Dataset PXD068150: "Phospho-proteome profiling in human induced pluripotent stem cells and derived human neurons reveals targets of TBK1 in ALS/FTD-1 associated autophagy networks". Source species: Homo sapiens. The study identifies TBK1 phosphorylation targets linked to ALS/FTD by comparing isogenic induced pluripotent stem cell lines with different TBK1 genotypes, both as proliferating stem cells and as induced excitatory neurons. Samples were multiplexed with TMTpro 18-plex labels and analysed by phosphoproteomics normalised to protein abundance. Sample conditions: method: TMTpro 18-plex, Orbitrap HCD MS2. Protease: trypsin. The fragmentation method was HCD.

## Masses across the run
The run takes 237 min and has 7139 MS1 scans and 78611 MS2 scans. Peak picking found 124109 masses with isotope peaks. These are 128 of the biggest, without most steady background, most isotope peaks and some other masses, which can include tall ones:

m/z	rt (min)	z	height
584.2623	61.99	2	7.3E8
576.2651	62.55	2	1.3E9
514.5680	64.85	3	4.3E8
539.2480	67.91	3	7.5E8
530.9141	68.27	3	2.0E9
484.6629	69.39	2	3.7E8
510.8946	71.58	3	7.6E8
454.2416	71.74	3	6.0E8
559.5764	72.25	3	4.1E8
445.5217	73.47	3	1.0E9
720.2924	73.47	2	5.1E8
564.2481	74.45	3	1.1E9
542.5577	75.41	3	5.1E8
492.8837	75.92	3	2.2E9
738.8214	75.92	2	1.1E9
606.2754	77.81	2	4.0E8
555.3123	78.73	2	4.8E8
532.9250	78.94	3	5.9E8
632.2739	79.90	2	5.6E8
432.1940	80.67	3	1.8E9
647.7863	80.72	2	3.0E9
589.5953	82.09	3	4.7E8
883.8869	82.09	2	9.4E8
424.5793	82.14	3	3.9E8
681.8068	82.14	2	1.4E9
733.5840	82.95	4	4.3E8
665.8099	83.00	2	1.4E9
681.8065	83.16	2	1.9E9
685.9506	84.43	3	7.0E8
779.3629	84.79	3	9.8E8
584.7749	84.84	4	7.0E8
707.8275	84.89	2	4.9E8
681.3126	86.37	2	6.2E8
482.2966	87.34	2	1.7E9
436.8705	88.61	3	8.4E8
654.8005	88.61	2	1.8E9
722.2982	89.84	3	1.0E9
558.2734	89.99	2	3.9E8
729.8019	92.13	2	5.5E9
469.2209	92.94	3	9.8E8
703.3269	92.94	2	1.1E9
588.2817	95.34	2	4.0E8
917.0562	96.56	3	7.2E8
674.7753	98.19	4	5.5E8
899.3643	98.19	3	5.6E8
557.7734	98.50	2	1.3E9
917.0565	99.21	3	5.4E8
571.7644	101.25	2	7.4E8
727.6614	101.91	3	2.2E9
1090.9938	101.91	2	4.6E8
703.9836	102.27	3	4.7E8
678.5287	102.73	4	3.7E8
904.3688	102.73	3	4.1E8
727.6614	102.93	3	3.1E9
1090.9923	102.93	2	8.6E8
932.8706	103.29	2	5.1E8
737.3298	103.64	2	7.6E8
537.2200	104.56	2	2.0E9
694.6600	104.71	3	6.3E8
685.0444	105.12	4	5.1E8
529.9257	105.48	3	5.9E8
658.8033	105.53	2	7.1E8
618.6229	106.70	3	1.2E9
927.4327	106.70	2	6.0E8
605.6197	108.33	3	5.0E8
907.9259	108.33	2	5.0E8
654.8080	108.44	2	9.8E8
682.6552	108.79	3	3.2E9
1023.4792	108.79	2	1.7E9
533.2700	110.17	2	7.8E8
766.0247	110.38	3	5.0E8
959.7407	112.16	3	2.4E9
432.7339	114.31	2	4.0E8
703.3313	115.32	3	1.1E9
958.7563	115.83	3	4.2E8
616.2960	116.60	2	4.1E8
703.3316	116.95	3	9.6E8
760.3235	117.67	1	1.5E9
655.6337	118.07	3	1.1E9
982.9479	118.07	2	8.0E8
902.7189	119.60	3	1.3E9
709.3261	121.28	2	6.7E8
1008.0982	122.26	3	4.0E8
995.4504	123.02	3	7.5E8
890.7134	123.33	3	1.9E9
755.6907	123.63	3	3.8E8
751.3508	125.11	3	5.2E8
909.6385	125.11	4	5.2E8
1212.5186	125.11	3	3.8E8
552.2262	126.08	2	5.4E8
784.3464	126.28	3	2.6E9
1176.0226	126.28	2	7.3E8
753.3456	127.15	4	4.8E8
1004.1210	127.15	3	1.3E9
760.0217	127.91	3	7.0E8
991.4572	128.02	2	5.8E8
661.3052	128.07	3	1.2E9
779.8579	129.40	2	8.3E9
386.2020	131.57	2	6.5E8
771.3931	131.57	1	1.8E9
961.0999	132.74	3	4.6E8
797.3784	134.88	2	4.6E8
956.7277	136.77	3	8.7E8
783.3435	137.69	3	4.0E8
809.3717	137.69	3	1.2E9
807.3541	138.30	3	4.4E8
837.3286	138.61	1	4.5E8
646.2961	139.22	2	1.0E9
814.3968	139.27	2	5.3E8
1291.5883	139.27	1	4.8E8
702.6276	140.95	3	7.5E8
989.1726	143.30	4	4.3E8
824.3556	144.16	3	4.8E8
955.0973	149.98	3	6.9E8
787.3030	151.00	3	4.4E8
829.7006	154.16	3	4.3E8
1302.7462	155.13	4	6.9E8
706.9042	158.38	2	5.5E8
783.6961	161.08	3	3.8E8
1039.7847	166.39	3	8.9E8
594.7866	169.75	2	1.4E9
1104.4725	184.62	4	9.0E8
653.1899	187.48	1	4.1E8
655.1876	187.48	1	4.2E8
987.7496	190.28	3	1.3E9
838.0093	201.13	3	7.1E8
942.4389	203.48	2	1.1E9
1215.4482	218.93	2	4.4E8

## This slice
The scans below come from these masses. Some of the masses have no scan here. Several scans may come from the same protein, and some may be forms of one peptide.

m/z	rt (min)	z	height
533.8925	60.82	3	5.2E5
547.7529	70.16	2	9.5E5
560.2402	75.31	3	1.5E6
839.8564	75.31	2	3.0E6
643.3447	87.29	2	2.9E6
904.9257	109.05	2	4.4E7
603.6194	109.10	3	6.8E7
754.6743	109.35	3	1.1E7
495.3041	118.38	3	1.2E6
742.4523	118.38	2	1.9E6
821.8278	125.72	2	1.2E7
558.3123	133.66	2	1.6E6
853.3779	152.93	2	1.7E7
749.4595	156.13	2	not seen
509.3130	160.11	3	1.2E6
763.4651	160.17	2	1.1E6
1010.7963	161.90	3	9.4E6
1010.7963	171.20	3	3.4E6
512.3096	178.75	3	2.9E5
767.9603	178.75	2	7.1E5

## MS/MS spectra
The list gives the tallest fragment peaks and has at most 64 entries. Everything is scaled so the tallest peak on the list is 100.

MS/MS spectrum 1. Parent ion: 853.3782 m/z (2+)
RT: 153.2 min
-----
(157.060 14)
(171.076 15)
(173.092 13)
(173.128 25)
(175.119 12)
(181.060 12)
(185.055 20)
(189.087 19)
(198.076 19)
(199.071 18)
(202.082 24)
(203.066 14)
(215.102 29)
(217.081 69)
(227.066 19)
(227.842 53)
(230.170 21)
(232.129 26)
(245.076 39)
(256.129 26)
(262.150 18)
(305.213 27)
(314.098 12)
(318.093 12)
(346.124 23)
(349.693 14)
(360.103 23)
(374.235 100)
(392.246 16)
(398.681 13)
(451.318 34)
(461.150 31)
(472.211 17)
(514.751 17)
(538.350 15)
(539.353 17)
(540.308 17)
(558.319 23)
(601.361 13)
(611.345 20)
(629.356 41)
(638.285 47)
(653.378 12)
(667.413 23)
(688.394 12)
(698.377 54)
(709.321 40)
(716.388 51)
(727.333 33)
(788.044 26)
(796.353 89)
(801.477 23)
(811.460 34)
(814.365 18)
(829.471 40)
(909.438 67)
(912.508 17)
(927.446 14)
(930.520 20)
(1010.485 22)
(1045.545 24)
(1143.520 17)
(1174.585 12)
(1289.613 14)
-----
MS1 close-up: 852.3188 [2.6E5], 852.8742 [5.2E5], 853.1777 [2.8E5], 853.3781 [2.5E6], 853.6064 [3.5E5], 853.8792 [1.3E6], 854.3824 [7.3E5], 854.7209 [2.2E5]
Sequences that fit:
* (+304.21)-S(+79.97)PSASITDEDSNV (prob. 98%)
Peak annotations: 232.13 [y2], 472.21 [b1], 727.33 [b4], 814.37 [b5], 927.45 [b6], 1143.52 [b8], 215.10 [y2-NH3], 558.32 [b3-H3PO4], 638.29 [b3-H2O], 629.36 [b4-H3PO4], 709.32 [b4-H2O], 716.39 [b5-H3PO4], 796.35 [b5-H2O], 829.47 [b6-H3PO4], 909.44 [b6-H2O], 930.52 [b7-H3PO4], 1010.49 [b7-H2O], 1045.55 [b8-H3PO4], 1174.59 [b9-H3PO4], 1289.61 [b10-H3PO4], 256.13 [int(PSA)], 346.12 [int(TDE)], 360.10 [int(DED)], 461.15 [int(TDED)], 305.21 [whole tag]

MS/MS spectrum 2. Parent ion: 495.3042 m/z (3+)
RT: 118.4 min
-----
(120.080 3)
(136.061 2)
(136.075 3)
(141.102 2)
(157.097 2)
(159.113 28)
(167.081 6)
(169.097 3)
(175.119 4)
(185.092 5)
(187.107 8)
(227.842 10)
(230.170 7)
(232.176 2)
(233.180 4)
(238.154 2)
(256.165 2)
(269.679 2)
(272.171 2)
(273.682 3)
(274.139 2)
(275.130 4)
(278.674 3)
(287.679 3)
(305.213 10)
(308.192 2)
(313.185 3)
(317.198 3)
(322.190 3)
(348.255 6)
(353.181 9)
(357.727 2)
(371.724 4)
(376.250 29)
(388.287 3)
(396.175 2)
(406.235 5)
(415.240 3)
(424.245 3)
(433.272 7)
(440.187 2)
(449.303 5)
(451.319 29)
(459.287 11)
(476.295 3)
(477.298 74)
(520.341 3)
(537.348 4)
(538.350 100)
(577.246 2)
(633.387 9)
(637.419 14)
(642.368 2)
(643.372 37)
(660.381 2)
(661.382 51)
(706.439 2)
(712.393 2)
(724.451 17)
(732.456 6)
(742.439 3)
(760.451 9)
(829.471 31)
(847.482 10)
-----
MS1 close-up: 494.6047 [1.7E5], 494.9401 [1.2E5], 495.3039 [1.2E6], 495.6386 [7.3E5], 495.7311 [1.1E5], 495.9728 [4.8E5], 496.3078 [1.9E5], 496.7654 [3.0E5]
Sequences that fit:
* (+304.21)-ATPSVSVSK(+304.21) (prob. 99%)
Peak annotations: 451.32 [y1], 538.35 [y2], 269.68 [y2^2+], 637.42 [y3], 724.45 [y4], 376.25 [b1], 477.30 [b2], 661.38 [b4], 760.45 [b5], 847.48 [b6], 520.34 [y2-H2O], 706.44 [y4-H2O], 459.29 [b2-H2O], 643.37 [b4-H2O], 742.44 [b5-H2O], 829.47 [b6-H2O], 348.26 [a1], 449.30 [a2], 633.39 [a4], 732.46 [a5], 157.10 [int(PS-CO)], 159.11 [int(SV-CO)], 167.08 [int(PS-H2O)], 169.10 [int(SV-H2O)], 185.09 [int(PS)], 187.11 [int(SV)], 274.14 [int(SVS)], 305.21 [whole tag]

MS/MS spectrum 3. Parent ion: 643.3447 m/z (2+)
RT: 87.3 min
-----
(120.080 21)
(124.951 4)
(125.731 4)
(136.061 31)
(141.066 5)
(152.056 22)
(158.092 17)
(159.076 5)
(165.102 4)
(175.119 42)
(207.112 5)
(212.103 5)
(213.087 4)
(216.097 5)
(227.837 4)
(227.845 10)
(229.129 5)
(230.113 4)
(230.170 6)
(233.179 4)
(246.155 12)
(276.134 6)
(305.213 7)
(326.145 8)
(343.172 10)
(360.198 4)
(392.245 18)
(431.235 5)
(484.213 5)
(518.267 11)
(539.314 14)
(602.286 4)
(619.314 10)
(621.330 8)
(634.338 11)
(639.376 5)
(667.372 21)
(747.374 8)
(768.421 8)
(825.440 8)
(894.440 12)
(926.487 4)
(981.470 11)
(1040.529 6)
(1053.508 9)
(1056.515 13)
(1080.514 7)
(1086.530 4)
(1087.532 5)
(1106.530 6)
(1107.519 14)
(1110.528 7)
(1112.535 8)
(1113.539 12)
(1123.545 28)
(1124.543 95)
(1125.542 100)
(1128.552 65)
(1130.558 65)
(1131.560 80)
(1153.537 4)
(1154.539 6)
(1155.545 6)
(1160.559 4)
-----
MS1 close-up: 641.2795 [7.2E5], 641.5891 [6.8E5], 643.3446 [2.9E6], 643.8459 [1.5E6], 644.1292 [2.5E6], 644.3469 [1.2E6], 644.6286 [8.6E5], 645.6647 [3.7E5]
Sequences that fit:
* (+304.21)-SFQTGTNAR (prob. 99%)
Peak annotations: 175.12 [y1], 246.16 [y2], 360.20 [y3], 518.27 [y5], 619.31 [y6], 747.37 [y7], 894.44 [y8], 392.25 [b1], 539.31 [b2], 667.37 [b3], 768.42 [b4], 825.44 [b5], 926.49 [b6], 1040.53 [b7], 158.09 [y1-NH3], 229.13 [y2-NH3], 343.17 [y3-NH3], 602.29 [y6-NH3], 639.38 [a3], 634.34 [p-H2O^2+], 120.08 [F immonium], 305.21 [whole tag]

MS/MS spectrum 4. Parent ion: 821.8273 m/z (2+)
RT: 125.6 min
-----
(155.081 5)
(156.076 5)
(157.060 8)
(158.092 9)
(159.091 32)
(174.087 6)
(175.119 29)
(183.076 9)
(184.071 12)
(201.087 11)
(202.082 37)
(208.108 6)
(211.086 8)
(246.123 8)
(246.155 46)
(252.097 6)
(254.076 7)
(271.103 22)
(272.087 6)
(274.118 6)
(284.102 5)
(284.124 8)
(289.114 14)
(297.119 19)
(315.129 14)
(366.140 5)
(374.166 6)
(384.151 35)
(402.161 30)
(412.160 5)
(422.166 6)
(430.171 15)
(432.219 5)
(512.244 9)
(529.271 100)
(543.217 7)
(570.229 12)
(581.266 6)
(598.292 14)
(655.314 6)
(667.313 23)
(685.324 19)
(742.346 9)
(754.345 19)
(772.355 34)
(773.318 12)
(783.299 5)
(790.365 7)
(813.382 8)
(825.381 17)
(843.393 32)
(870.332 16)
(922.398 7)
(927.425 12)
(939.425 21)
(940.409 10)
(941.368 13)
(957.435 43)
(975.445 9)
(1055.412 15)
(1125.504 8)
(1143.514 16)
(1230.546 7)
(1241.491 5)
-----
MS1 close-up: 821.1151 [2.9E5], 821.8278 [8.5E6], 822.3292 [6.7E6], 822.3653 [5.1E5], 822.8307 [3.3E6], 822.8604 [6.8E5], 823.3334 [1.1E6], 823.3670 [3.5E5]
Sequences that fit:
* (+42.01)-ASNSWNASSS(+79.97)PGEAR (prob. 95%)
Peak annotations: 175.12 [y1], 246.16 [y2], 432.22 [y4], 529.27 [y5], 783.30 [y7], 870.33 [y8], 941.37 [y9], 1055.41 [y10], 1241.49 [y11], 201.09 [b2], 315.13 [b3], 402.16 [b4], 773.32 [b7], 158.09 [y1-NH3], 512.24 [y5-NH3], 598.29 [y6-H3PO4], 685.32 [y7-H3PO4], 772.36 [y8-H3PO4], 843.39 [y9-H3PO4], 957.44 [y10-H3PO4], 1143.51 [y11-H3PO4], 1230.55 [y12-H3PO4], 183.08 [b2-H2O], 297.12 [b3-H2O], 384.15 [b4-H2O], 570.23 [b5-H2O], 374.17 [a4], 155.08 [int(PG)], 174.09 [int(SN-CO)], 184.07 [int(SN-H2O)], 202.08 [int(SN)], 246.12 [int(SW-CO)], 271.10 [int(SNS-H2O)], 274.12 [int(SW)], 284.12 [int(PGE)], 289.11 [int(SNS)], 159.09 [W immonium]

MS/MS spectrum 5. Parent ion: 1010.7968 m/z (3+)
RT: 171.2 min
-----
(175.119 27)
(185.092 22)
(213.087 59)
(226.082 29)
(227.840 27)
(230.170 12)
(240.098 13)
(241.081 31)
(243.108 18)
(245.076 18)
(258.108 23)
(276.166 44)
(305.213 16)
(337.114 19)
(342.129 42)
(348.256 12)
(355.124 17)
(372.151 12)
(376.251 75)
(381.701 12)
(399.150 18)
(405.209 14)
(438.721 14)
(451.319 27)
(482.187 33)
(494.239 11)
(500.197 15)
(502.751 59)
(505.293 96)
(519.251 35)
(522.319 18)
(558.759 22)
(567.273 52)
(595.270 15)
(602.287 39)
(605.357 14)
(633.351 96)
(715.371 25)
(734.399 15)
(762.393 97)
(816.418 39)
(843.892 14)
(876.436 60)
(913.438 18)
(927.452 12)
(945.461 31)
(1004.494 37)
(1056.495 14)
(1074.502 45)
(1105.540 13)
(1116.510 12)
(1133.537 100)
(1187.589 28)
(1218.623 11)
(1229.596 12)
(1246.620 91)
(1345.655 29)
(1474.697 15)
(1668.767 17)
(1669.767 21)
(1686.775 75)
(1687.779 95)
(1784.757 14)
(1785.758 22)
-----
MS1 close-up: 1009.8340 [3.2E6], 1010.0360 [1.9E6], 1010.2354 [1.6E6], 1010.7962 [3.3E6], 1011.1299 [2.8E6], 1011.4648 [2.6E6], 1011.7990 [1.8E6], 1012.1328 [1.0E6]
Sequences that fit:
* (+304.21)-AEQENQELPDEGTLEETLT(+79.97)NETR (prob. 99%)
Peak annotations: 175.12 [y1], 276.17 [y2], 405.21 [y3], 519.25 [y4], 1784.76 [y15], 376.25 [b1], 505.29 [b2], 633.35 [b3], 762.39 [b4], 876.44 [b5], 1004.49 [b6], 1133.54 [b7], 1246.62 [b8], 602.29 [y5-H3PO4], 715.37 [y6-H3PO4], 816.42 [y7-H3PO4], 945.46 [y8-H3PO4], 1074.50 [y9-H3PO4], 1187.59 [y10-H3PO4], 1345.66 [y12-H3PO4], 1474.70 [y13-H3PO4], 1686.78 [y15-H3PO4], 843.89 [y15-H3PO4^2+], 1116.51 [b7-NH3], 1229.60 [b8-NH3], 348.26 [a1], 605.36 [a3], 734.40 [a4], 1105.54 [a7], 1218.62 [a8], 185.09 [int(PD-CO)], 213.09 [int(PD)], 240.10 [int(EQ-H2O)], 243.11 [int(NQ)], 245.08 [int(DE)], 258.11 [int(EQ)], 342.13 [int(PDE)], 372.15 [int(QEN)], 399.15 [int(PDEG)], 500.20 [int(PDEGT)], 305.21 [whole tag], 1687.78 [y15-H3PO4 M+1], 1785.76 [y15 M+1]

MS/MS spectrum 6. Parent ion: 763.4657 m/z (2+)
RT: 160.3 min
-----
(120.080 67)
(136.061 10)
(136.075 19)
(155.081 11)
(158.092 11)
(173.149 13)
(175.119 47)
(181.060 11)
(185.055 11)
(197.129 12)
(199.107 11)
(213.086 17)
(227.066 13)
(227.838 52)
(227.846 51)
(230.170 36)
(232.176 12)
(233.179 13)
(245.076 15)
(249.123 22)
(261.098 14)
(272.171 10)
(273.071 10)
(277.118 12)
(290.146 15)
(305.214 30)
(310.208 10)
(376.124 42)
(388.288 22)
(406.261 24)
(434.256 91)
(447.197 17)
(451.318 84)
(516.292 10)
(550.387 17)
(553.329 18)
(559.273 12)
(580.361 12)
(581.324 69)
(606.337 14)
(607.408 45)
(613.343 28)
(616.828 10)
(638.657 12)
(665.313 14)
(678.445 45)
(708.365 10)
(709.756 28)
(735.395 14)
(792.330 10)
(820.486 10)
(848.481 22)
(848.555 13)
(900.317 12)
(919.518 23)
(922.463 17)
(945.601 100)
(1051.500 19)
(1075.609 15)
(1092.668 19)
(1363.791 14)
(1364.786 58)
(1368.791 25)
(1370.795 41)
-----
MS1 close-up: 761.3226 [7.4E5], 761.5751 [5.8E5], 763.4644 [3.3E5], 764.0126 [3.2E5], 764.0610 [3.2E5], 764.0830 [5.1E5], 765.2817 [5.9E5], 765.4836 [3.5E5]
Sequences that fit:
* (+304.21)-EFPGLAGVK(+304.21) (prob. 99%)
Peak annotations: 451.32 [y1], 550.39 [y2], 607.41 [y3], 678.45 [y4], 848.56 [y6], 945.60 [y7], 1092.67 [y8], 434.26 [b1], 581.32 [b2], 735.40 [b4], 848.48 [b5], 919.52 [b6], 1075.61 [b8], 406.26 [a1], 553.33 [a2], 820.49 [a5], 155.08 [int(PG)], 120.08 [F immonium], 305.21 [whole tag]

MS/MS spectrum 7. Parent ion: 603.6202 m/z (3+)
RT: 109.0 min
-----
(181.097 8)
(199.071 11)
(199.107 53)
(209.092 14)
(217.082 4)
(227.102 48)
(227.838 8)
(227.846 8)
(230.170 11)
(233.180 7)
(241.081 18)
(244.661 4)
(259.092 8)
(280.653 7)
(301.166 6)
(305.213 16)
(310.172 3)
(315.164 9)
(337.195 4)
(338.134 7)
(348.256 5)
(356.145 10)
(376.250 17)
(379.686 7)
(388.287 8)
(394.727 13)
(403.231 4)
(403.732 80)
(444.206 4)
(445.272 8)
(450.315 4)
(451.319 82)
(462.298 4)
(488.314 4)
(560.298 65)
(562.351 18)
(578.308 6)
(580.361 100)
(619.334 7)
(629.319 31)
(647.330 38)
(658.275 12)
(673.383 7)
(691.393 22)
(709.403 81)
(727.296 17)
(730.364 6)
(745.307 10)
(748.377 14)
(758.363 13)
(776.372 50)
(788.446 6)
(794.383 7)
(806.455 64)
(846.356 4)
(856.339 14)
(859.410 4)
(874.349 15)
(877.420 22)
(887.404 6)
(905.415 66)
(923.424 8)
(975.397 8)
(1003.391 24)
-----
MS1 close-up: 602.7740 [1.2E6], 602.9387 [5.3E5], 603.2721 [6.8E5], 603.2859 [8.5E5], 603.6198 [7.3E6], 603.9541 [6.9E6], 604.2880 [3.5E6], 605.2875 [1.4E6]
Sequences that fit:
* (+304.21)-AS(+79.97)DSEEPEEK(+304.21) (prob. 99%)
Peak annotations: 451.32 [y1], 580.36 [y2], 709.40 [y3], 806.46 [y4], 403.73 [y4^2+], 376.25 [b1], 658.28 [b3], 745.31 [b4], 874.35 [b5], 1003.39 [b6], 562.35 [y2-H2O], 691.39 [y3-H2O], 788.45 [y4-H2O], 394.73 [y4-H2O^2+], 445.27 [b2-H3PO4], 560.30 [b3-H3PO4], 647.33 [b4-H3PO4], 727.30 [b4-H2O], 776.37 [b5-H3PO4], 856.34 [b5-H2O], 905.42 [b6-H3PO4], 348.26 [a1], 846.36 [a5], 975.40 [a6], 199.07 [int(SE-H2O)], 199.11 [int(EP-CO)], 209.09 [int(EP-H2O)], 217.08 [int(SE)], 227.10 [int(EP)], 241.08 [int(EE-H2O)], 259.09 [int(EE)], 338.13 [int(EEP-H2O)], 356.15 [int(EEP)], 305.21 [whole tag]

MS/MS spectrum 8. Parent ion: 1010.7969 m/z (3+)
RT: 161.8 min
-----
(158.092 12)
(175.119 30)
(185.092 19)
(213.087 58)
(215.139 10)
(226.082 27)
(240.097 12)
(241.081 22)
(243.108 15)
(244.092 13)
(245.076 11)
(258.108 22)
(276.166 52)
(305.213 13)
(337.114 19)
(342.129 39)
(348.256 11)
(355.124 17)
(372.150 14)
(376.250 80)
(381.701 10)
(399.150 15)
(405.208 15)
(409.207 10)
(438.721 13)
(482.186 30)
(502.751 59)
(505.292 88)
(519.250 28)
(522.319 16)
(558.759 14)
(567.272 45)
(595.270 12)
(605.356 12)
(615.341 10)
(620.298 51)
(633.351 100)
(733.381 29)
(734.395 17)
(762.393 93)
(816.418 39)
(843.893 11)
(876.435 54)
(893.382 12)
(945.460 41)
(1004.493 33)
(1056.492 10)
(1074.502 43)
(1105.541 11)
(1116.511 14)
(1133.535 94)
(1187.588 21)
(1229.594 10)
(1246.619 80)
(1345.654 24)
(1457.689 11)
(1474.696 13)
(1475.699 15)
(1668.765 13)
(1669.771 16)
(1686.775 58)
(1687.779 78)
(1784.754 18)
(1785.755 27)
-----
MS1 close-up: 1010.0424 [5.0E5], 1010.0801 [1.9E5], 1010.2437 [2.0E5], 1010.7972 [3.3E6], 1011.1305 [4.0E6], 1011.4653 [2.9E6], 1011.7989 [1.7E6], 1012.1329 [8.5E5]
Same precursor as scan 5, but 9 min earlier. A modification may sit on another residue here, which would move the fragments between the two sites. Shared peaks include scan 5's b6, b7, b8, y1, y2, y3, y4 and y15.
Sequences that fit:
* (+304.21)-AEQENQELPDEGTLEET(+79.97)LTNETR (prob. 99%)
Peak annotations: 175.12 [y1], 276.17 [y2], 405.21 [y3], 519.25 [y4], 620.30 [y5], 733.38 [y6], 1784.75 [y15], 376.25 [b1], 505.29 [b2], 633.35 [b3], 762.39 [b4], 876.44 [b5], 1004.49 [b6], 1133.54 [b7], 1246.62 [b8], 158.09 [y1-NH3], 816.42 [y7-H3PO4], 945.46 [y8-H3PO4], 1074.50 [y9-H3PO4], 1187.59 [y10-H3PO4], 1345.65 [y12-H3PO4], 1474.70 [y13-H3PO4], 1686.78 [y15-H3PO4], 843.89 [y15-H3PO4^2+], 615.34 [b3-H2O], 1116.51 [b7-NH3], 1229.59 [b8-NH3], 348.26 [a1], 605.36 [a3], 734.40 [a4], 1105.54 [a7], 185.09 [int(PD-CO)], 213.09 [int(PD)], 215.14 [int(TL)], 226.08 [int(EN-H2O)], 240.10 [int(EQ-H2O)], 243.11 [int(NQ)], 244.09 [int(EN)], 245.08 [int(DE)], 258.11 [int(EQ)], 342.13 [int(PDE)], 372.15 [int(QEN)], 399.15 [int(PDEG)], 305.21 [whole tag], 1475.70 [y13-H3PO4 M+1], 1687.78 [y15-H3PO4 M+1], 1785.76 [y15 M+1]

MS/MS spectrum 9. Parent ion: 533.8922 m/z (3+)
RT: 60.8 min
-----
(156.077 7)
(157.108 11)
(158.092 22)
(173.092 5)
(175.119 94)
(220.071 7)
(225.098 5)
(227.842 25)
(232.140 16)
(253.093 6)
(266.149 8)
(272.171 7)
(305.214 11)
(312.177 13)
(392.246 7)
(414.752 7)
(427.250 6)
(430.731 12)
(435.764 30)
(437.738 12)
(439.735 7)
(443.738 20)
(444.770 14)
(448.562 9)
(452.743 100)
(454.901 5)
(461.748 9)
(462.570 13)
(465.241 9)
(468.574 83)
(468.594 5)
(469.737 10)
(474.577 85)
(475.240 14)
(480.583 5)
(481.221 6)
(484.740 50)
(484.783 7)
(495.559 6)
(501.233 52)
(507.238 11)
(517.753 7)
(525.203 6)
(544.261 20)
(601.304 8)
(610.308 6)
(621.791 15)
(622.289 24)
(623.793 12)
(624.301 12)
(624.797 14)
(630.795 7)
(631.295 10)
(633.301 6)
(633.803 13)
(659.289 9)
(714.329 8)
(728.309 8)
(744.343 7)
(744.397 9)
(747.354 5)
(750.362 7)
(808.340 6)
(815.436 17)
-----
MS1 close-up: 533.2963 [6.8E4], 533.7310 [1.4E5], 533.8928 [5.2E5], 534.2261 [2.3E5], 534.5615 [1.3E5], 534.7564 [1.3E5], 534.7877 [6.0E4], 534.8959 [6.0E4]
Sequences that fit:
* (+304.21)-SQRS(+79.97)DS(+79.97)YHR (prob. 80%)
Peak annotations: 175.12 [y1], 312.18 [y2], 475.24 [y3], 392.25 [b1], 157.11 [y1-H2O], 158.09 [y1-NH3], 544.26 [y4-H3PO4], 659.29 [y5-H3PO4], 430.73 [b5-H3PO4^2+], 501.23 [p-H3PO4^3+], 305.21 [whole tag]

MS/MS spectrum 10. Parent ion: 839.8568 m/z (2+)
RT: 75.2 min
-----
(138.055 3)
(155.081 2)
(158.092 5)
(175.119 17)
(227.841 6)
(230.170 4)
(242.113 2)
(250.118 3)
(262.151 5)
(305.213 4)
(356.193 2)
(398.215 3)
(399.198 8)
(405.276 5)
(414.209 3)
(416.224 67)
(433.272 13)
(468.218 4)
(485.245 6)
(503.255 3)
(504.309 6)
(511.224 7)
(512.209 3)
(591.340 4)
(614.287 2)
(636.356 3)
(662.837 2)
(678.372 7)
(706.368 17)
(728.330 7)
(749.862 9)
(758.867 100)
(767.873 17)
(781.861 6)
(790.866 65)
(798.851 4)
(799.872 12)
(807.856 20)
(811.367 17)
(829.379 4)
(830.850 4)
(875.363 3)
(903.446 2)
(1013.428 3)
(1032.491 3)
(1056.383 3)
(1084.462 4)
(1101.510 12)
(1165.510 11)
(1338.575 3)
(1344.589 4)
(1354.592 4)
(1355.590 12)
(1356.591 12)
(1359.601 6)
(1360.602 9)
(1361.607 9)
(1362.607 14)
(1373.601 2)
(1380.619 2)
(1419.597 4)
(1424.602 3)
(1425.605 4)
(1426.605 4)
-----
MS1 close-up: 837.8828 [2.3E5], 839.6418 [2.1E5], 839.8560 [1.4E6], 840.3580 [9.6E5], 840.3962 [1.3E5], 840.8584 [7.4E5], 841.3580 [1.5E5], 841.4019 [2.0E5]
Sequences that fit:
* (+304.21)-QASDM(+15.99)GGES(+79.97)PGSR (prob. 99%)
Peak annotations: 175.12 [y1], 262.15 [y2], 416.22 [y4], 433.27 [b1], 504.31 [b2], 591.34 [b3], 706.37 [b4], 158.09 [y1-NH3], 398.22 [y4-H2O], 399.20 [y4-NH3], 485.25 [y5-H3PO4], 614.29 [y6-H3PO4], 728.33 [y8-H3PO4], 875.36 [y9-H3PO4], 903.45 [b7-CH4SO], 1032.49 [b8-CH4SO], 1165.51 [b9-H3PO4], 405.28 [a1], 678.37 [a4], 790.87 [p-H3PO4^2+], 807.86 [p-CH4SO^2+], 830.85 [p-H2O^2+], 155.08 [int(PG)], 242.11 [int(PGS)], 305.21 [whole tag]

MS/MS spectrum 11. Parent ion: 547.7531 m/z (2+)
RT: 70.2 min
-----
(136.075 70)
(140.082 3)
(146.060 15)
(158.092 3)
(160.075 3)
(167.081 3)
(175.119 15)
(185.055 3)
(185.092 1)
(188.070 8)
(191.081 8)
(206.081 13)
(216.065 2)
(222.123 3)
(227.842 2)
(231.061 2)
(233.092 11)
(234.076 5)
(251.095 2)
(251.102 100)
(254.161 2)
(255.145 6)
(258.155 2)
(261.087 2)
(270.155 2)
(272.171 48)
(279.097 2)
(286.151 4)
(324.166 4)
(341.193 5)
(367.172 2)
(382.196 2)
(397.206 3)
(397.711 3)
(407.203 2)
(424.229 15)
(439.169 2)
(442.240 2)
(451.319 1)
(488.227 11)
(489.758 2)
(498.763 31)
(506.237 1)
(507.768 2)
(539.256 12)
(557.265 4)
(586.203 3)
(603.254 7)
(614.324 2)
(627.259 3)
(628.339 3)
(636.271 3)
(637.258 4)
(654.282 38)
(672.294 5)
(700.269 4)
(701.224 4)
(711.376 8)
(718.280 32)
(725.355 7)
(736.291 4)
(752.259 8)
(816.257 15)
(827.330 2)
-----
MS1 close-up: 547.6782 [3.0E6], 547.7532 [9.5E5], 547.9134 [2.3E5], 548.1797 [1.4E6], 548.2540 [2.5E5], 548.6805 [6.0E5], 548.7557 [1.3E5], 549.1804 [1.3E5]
Sequences that fit:
* (+42.01)-SRPSSVS(+79.97)PR (prob. 99%)
Peak annotations: 175.12 [y1], 272.17 [y2], 439.17 [y3], 286.15 [b2], 557.27 [b5], 158.09 [y1-NH3], 254.16 [y2-H2O], 255.15 [y2-NH3], 341.19 [y3-H3PO4], 614.32 [y6-H3PO4], 711.38 [y7-H3PO4], 539.26 [b5-H2O], 725.36 [b7-H3PO4], 258.16 [a2], 498.76 [p-H3PO4^2+]

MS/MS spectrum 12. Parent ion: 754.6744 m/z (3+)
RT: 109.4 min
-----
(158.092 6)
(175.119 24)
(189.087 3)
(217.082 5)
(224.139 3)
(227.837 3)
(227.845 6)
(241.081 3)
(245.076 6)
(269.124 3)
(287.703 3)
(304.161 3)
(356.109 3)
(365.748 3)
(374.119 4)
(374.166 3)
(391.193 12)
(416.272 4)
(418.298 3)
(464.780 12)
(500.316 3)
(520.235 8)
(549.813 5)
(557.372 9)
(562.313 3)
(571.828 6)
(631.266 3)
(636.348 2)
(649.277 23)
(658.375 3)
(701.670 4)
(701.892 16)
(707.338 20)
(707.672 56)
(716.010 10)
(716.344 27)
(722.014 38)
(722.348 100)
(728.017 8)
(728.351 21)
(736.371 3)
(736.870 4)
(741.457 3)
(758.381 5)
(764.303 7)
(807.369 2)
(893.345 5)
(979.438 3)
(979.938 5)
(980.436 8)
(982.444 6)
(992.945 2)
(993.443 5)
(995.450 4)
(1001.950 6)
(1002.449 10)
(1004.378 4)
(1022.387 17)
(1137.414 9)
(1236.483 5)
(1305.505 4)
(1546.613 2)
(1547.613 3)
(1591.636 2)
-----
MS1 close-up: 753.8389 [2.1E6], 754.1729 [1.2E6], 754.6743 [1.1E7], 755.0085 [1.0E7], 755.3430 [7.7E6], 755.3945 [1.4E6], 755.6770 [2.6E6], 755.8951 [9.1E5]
Sequences that fit:
* (+304.21)-LRPSTS(+79.97)VDEEDEESER (prob. 80%)
* (+304.21)-LRPST(+79.97)SVDEEDEESER (prob. 10%)
* (+304.21)-LRPS(+79.97)TSVDEEDEESER (prob. 5%)
The doubt is over which residue is modified.
Peak annotations (first sequence): 175.12 [y1], 304.16 [y2], 391.19 [y3], 520.24 [y4], 649.28 [y5], 764.30 [y6], 893.35 [y7], 1022.39 [y8], 1137.41 [y9], 1236.48 [y10], 418.30 [b1], 287.70 [b2^2+], 807.37 [b11^2+], 158.09 [y1-NH3], 374.17 [y3-NH3], 631.27 [y5-H2O], 1004.38 [y8-H2O], 1305.51 [y11-H3PO4], 557.37 [b2-NH3], 741.46 [b4-NH3], 464.78 [b6-H3PO4^2+], 571.83 [b8-H3PO4^2+], 636.35 [b9-H3PO4^2+], 758.38 [b11-H3PO4^2+], 722.01 [p-H3PO4^3+], 356.11 [int(DEE-H2O)], 374.12 [int(DEE)]

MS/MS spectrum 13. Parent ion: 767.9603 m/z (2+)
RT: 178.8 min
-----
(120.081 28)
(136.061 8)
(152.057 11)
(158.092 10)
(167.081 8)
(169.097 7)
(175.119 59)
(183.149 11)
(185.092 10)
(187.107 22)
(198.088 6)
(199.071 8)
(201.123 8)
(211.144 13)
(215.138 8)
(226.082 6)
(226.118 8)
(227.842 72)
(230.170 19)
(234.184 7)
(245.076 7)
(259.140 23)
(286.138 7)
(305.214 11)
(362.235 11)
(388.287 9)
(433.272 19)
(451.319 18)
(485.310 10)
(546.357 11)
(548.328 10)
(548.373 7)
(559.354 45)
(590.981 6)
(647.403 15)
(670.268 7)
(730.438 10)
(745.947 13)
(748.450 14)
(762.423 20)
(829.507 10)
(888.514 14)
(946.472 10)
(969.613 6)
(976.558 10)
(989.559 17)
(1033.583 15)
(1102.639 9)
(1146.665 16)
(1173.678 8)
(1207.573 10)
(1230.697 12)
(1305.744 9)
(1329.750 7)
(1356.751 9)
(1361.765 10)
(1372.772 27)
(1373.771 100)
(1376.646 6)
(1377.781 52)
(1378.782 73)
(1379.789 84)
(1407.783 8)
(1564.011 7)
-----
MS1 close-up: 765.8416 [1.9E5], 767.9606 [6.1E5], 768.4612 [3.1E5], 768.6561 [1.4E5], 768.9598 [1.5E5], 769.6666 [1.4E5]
Sequences that fit:
* (+304.21)-GALTTVEGLITR (prob. 99%)
Peak annotations: 175.12 [y1], 559.35 [y5], 888.51 [y8], 989.56 [y9], 1102.64 [y10], 1173.68 [y11], 362.24 [b1], 433.27 [b2], 546.36 [b3], 647.40 [b4], 748.45 [b5], 976.56 [b7], 1033.58 [b8], 1146.67 [b9], 158.09 [y1-NH3], 259.14 [y2-NH3], 485.31 [y4-NH3], 730.44 [b5-H2O], 829.51 [b6-H2O], 286.14 [int(VEG)], 305.21 [whole tag]

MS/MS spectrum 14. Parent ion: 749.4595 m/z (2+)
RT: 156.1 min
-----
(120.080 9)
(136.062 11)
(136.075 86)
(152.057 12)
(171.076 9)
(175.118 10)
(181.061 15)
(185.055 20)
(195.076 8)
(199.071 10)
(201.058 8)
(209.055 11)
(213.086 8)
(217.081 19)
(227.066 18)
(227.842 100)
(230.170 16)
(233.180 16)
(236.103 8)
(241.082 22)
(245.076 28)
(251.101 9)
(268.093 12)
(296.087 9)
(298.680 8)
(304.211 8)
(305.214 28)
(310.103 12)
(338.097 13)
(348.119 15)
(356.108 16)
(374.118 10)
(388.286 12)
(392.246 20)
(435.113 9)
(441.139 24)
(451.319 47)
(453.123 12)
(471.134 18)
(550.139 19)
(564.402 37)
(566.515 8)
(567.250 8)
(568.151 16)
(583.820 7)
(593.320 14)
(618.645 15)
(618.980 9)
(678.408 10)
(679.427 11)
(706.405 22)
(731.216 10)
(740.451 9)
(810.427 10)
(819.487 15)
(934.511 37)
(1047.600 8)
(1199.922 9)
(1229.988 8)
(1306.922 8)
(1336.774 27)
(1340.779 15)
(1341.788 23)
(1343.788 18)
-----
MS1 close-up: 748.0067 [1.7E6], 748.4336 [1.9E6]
Sequences that fit:
* (+304.21)-SSNLLDLK(+304.21) (prob. 85%)
Peak annotations: 451.32 [y1], 564.40 [y2], 679.43 [y3], 392.25 [b1], 593.32 [b3], 706.41 [b4], 819.49 [b5], 934.51 [b6], 1047.60 [b7], 678.41 [a4], 740.45 [p-H2O^2+], 305.21 [whole tag]

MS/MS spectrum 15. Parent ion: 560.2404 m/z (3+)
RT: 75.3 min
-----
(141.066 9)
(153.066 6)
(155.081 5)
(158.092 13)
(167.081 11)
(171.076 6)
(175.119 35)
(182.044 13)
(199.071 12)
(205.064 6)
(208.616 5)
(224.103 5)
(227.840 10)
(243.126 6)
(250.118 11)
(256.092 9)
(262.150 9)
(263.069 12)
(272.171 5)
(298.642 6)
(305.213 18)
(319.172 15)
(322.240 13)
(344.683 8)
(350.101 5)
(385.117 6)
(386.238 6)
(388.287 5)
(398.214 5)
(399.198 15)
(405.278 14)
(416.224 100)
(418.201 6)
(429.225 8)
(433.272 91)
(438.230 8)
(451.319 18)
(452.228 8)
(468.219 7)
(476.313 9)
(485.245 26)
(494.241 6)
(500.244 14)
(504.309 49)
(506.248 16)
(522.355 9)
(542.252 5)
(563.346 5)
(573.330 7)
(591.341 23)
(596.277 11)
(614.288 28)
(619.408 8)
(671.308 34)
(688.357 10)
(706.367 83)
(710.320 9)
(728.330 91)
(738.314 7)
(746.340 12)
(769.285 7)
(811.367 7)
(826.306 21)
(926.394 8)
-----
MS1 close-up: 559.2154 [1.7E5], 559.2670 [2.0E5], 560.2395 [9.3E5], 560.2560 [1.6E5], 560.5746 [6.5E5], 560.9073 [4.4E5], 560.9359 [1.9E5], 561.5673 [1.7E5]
Same neutral mass as scan 10, in a different charge state and at about the same time. The peaks in common include scan 10's b1, b2, b3, b4, y1, y2 and y4.
Sequences that fit:
* (+304.21)-QASDM(+15.99)GGES(+79.97)PGSR (prob. 99%)
Peak annotations: 175.12 [y1], 262.15 [y2], 319.17 [y3], 416.22 [y4], 208.62 [y4^2+], 769.29 [y7], 826.31 [y8], 433.27 [b1], 504.31 [b2], 591.34 [b3], 706.37 [b4], 158.09 [y1-NH3], 398.21 [y4-H2O], 399.20 [y4-NH3], 485.25 [y5-H3PO4], 243.13 [y5-H3PO4^2+], 614.29 [y6-H3PO4], 671.31 [y7-H3PO4], 728.33 [y8-H3PO4], 573.33 [b3-H2O], 688.36 [b4-H2O], 405.28 [a1], 476.31 [a2], 563.35 [a3], 155.08 [int(PG)], 205.06 [int(M(+15.99)G)], 263.07 [int(DM(+15.99))], 350.10 [int(SDM(+15.99))], 305.21 [whole tag]

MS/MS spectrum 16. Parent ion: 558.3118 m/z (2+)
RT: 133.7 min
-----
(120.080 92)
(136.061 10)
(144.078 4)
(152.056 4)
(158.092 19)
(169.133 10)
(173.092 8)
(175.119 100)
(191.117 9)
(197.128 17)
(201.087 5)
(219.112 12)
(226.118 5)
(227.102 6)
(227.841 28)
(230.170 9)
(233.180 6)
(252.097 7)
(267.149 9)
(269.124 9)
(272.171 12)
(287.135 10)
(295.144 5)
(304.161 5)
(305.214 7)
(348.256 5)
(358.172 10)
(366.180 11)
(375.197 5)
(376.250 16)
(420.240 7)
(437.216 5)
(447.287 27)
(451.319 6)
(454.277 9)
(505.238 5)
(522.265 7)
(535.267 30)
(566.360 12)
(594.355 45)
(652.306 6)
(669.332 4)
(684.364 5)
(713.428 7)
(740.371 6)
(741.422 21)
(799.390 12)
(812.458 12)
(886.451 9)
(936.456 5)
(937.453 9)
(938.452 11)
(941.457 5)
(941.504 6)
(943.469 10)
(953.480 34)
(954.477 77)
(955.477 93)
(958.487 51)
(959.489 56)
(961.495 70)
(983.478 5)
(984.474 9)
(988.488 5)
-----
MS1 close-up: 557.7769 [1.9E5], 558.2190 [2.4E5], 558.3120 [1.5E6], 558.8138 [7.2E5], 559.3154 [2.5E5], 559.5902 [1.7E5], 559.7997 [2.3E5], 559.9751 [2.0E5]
Sequences that fit:
* (+304.21)-AAFFAER (prob. 99%)
Peak annotations: 175.12 [y1], 304.16 [y2], 375.20 [y3], 522.27 [y4], 669.33 [y5], 740.37 [y6], 376.25 [b1], 447.29 [b2], 594.36 [b3], 741.42 [b4], 812.46 [b5], 941.50 [b6], 158.09 [y1-NH3], 287.14 [y2-NH3], 358.17 [y3-NH3], 505.24 [y4-NH3], 652.31 [y5-NH3], 348.26 [a1], 566.36 [a3], 713.43 [a4], 366.18 [int(AFF)], 437.22 [int(AFFA)], 120.08 [F immonium], 305.21 [whole tag]

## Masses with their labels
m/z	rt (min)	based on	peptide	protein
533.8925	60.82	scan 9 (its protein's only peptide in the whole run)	(+304.21)-SQRS(+79.97)DS(+79.97)YHR (uncertain)	NKTR, if the peptide is right (rests on one peptide)
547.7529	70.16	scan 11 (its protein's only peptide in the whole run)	(+42.01)-SRPSSVS(+79.97)PR	YTHDC2 (rests on one peptide)
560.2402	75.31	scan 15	(+304.21)-QASDM(+15.99)GGES(+79.97)PGSR	LRBA
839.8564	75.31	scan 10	(+304.21)-QASDM(+15.99)GGES(+79.97)PGSR	LRBA
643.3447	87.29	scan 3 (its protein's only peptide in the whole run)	(+304.21)-SFQTGTNAR	SEC24A (rests on one peptide)
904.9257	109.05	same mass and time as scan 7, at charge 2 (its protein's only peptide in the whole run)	(+304.21)-AS(+79.97)DSEEPEEK(+304.21)	LNPK (rests on one peptide)
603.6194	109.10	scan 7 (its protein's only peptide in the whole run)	(+304.21)-AS(+79.97)DSEEPEEK(+304.21)	LNPK (rests on one peptide)
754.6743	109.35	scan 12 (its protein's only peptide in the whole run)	(+304.21)-LRPSTS(+79.97)VDEEDEESER (site uncertain)	SETD1B (rests on one peptide)
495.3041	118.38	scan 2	(+304.21)-ATPSVSVSK(+304.21)	LRBA
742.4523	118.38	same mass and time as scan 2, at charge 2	(+304.21)-ATPSVSVSK(+304.21)	LRBA
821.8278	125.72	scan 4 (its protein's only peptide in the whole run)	(+42.01)-ASNSWNASSS(+79.97)PGEAR	TEAD3 (rests on one peptide)
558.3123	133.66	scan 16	(+304.21)-AAFFAER	LRBA
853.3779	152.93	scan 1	(+304.21)-S(+79.97)PSASITDEDSNV	PPFIBP1
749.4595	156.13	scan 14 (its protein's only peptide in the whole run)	(+304.21)-SSNLLDLK(+304.21)	CARM1 (rests on one peptide)
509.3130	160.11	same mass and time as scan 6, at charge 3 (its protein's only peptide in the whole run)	(+304.21)-EFPGLAGVK(+304.21)	TXNDC5 (rests on one peptide)
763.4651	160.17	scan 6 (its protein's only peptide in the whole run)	(+304.21)-EFPGLAGVK(+304.21)	TXNDC5 (rests on one peptide)
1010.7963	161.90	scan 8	(+304.21)-AEQENQELPDEGTLEET(+79.97)LTNETR	LRBA
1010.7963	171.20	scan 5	(+304.21)-AEQENQELPDEGTLEETLT(+79.97)NETR	LRBA
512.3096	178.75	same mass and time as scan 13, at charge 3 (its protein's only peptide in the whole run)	(+304.21)-GALTTVEGLITR	ZPR1 (rests on one peptide)
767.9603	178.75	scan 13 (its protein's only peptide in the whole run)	(+304.21)-GALTTVEGLITR	ZPR1 (rests on one peptide)

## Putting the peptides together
- Scans 2, 5, 8, 10, 15 and 16: 4 peptides of Lipopolysaccharide-responsive and beige-like anchor protein (LRBA, P50851). These scans cover residues 1021-1043, 1666-1674, 1759-1771 and 2281-2287 of its 2863 residues.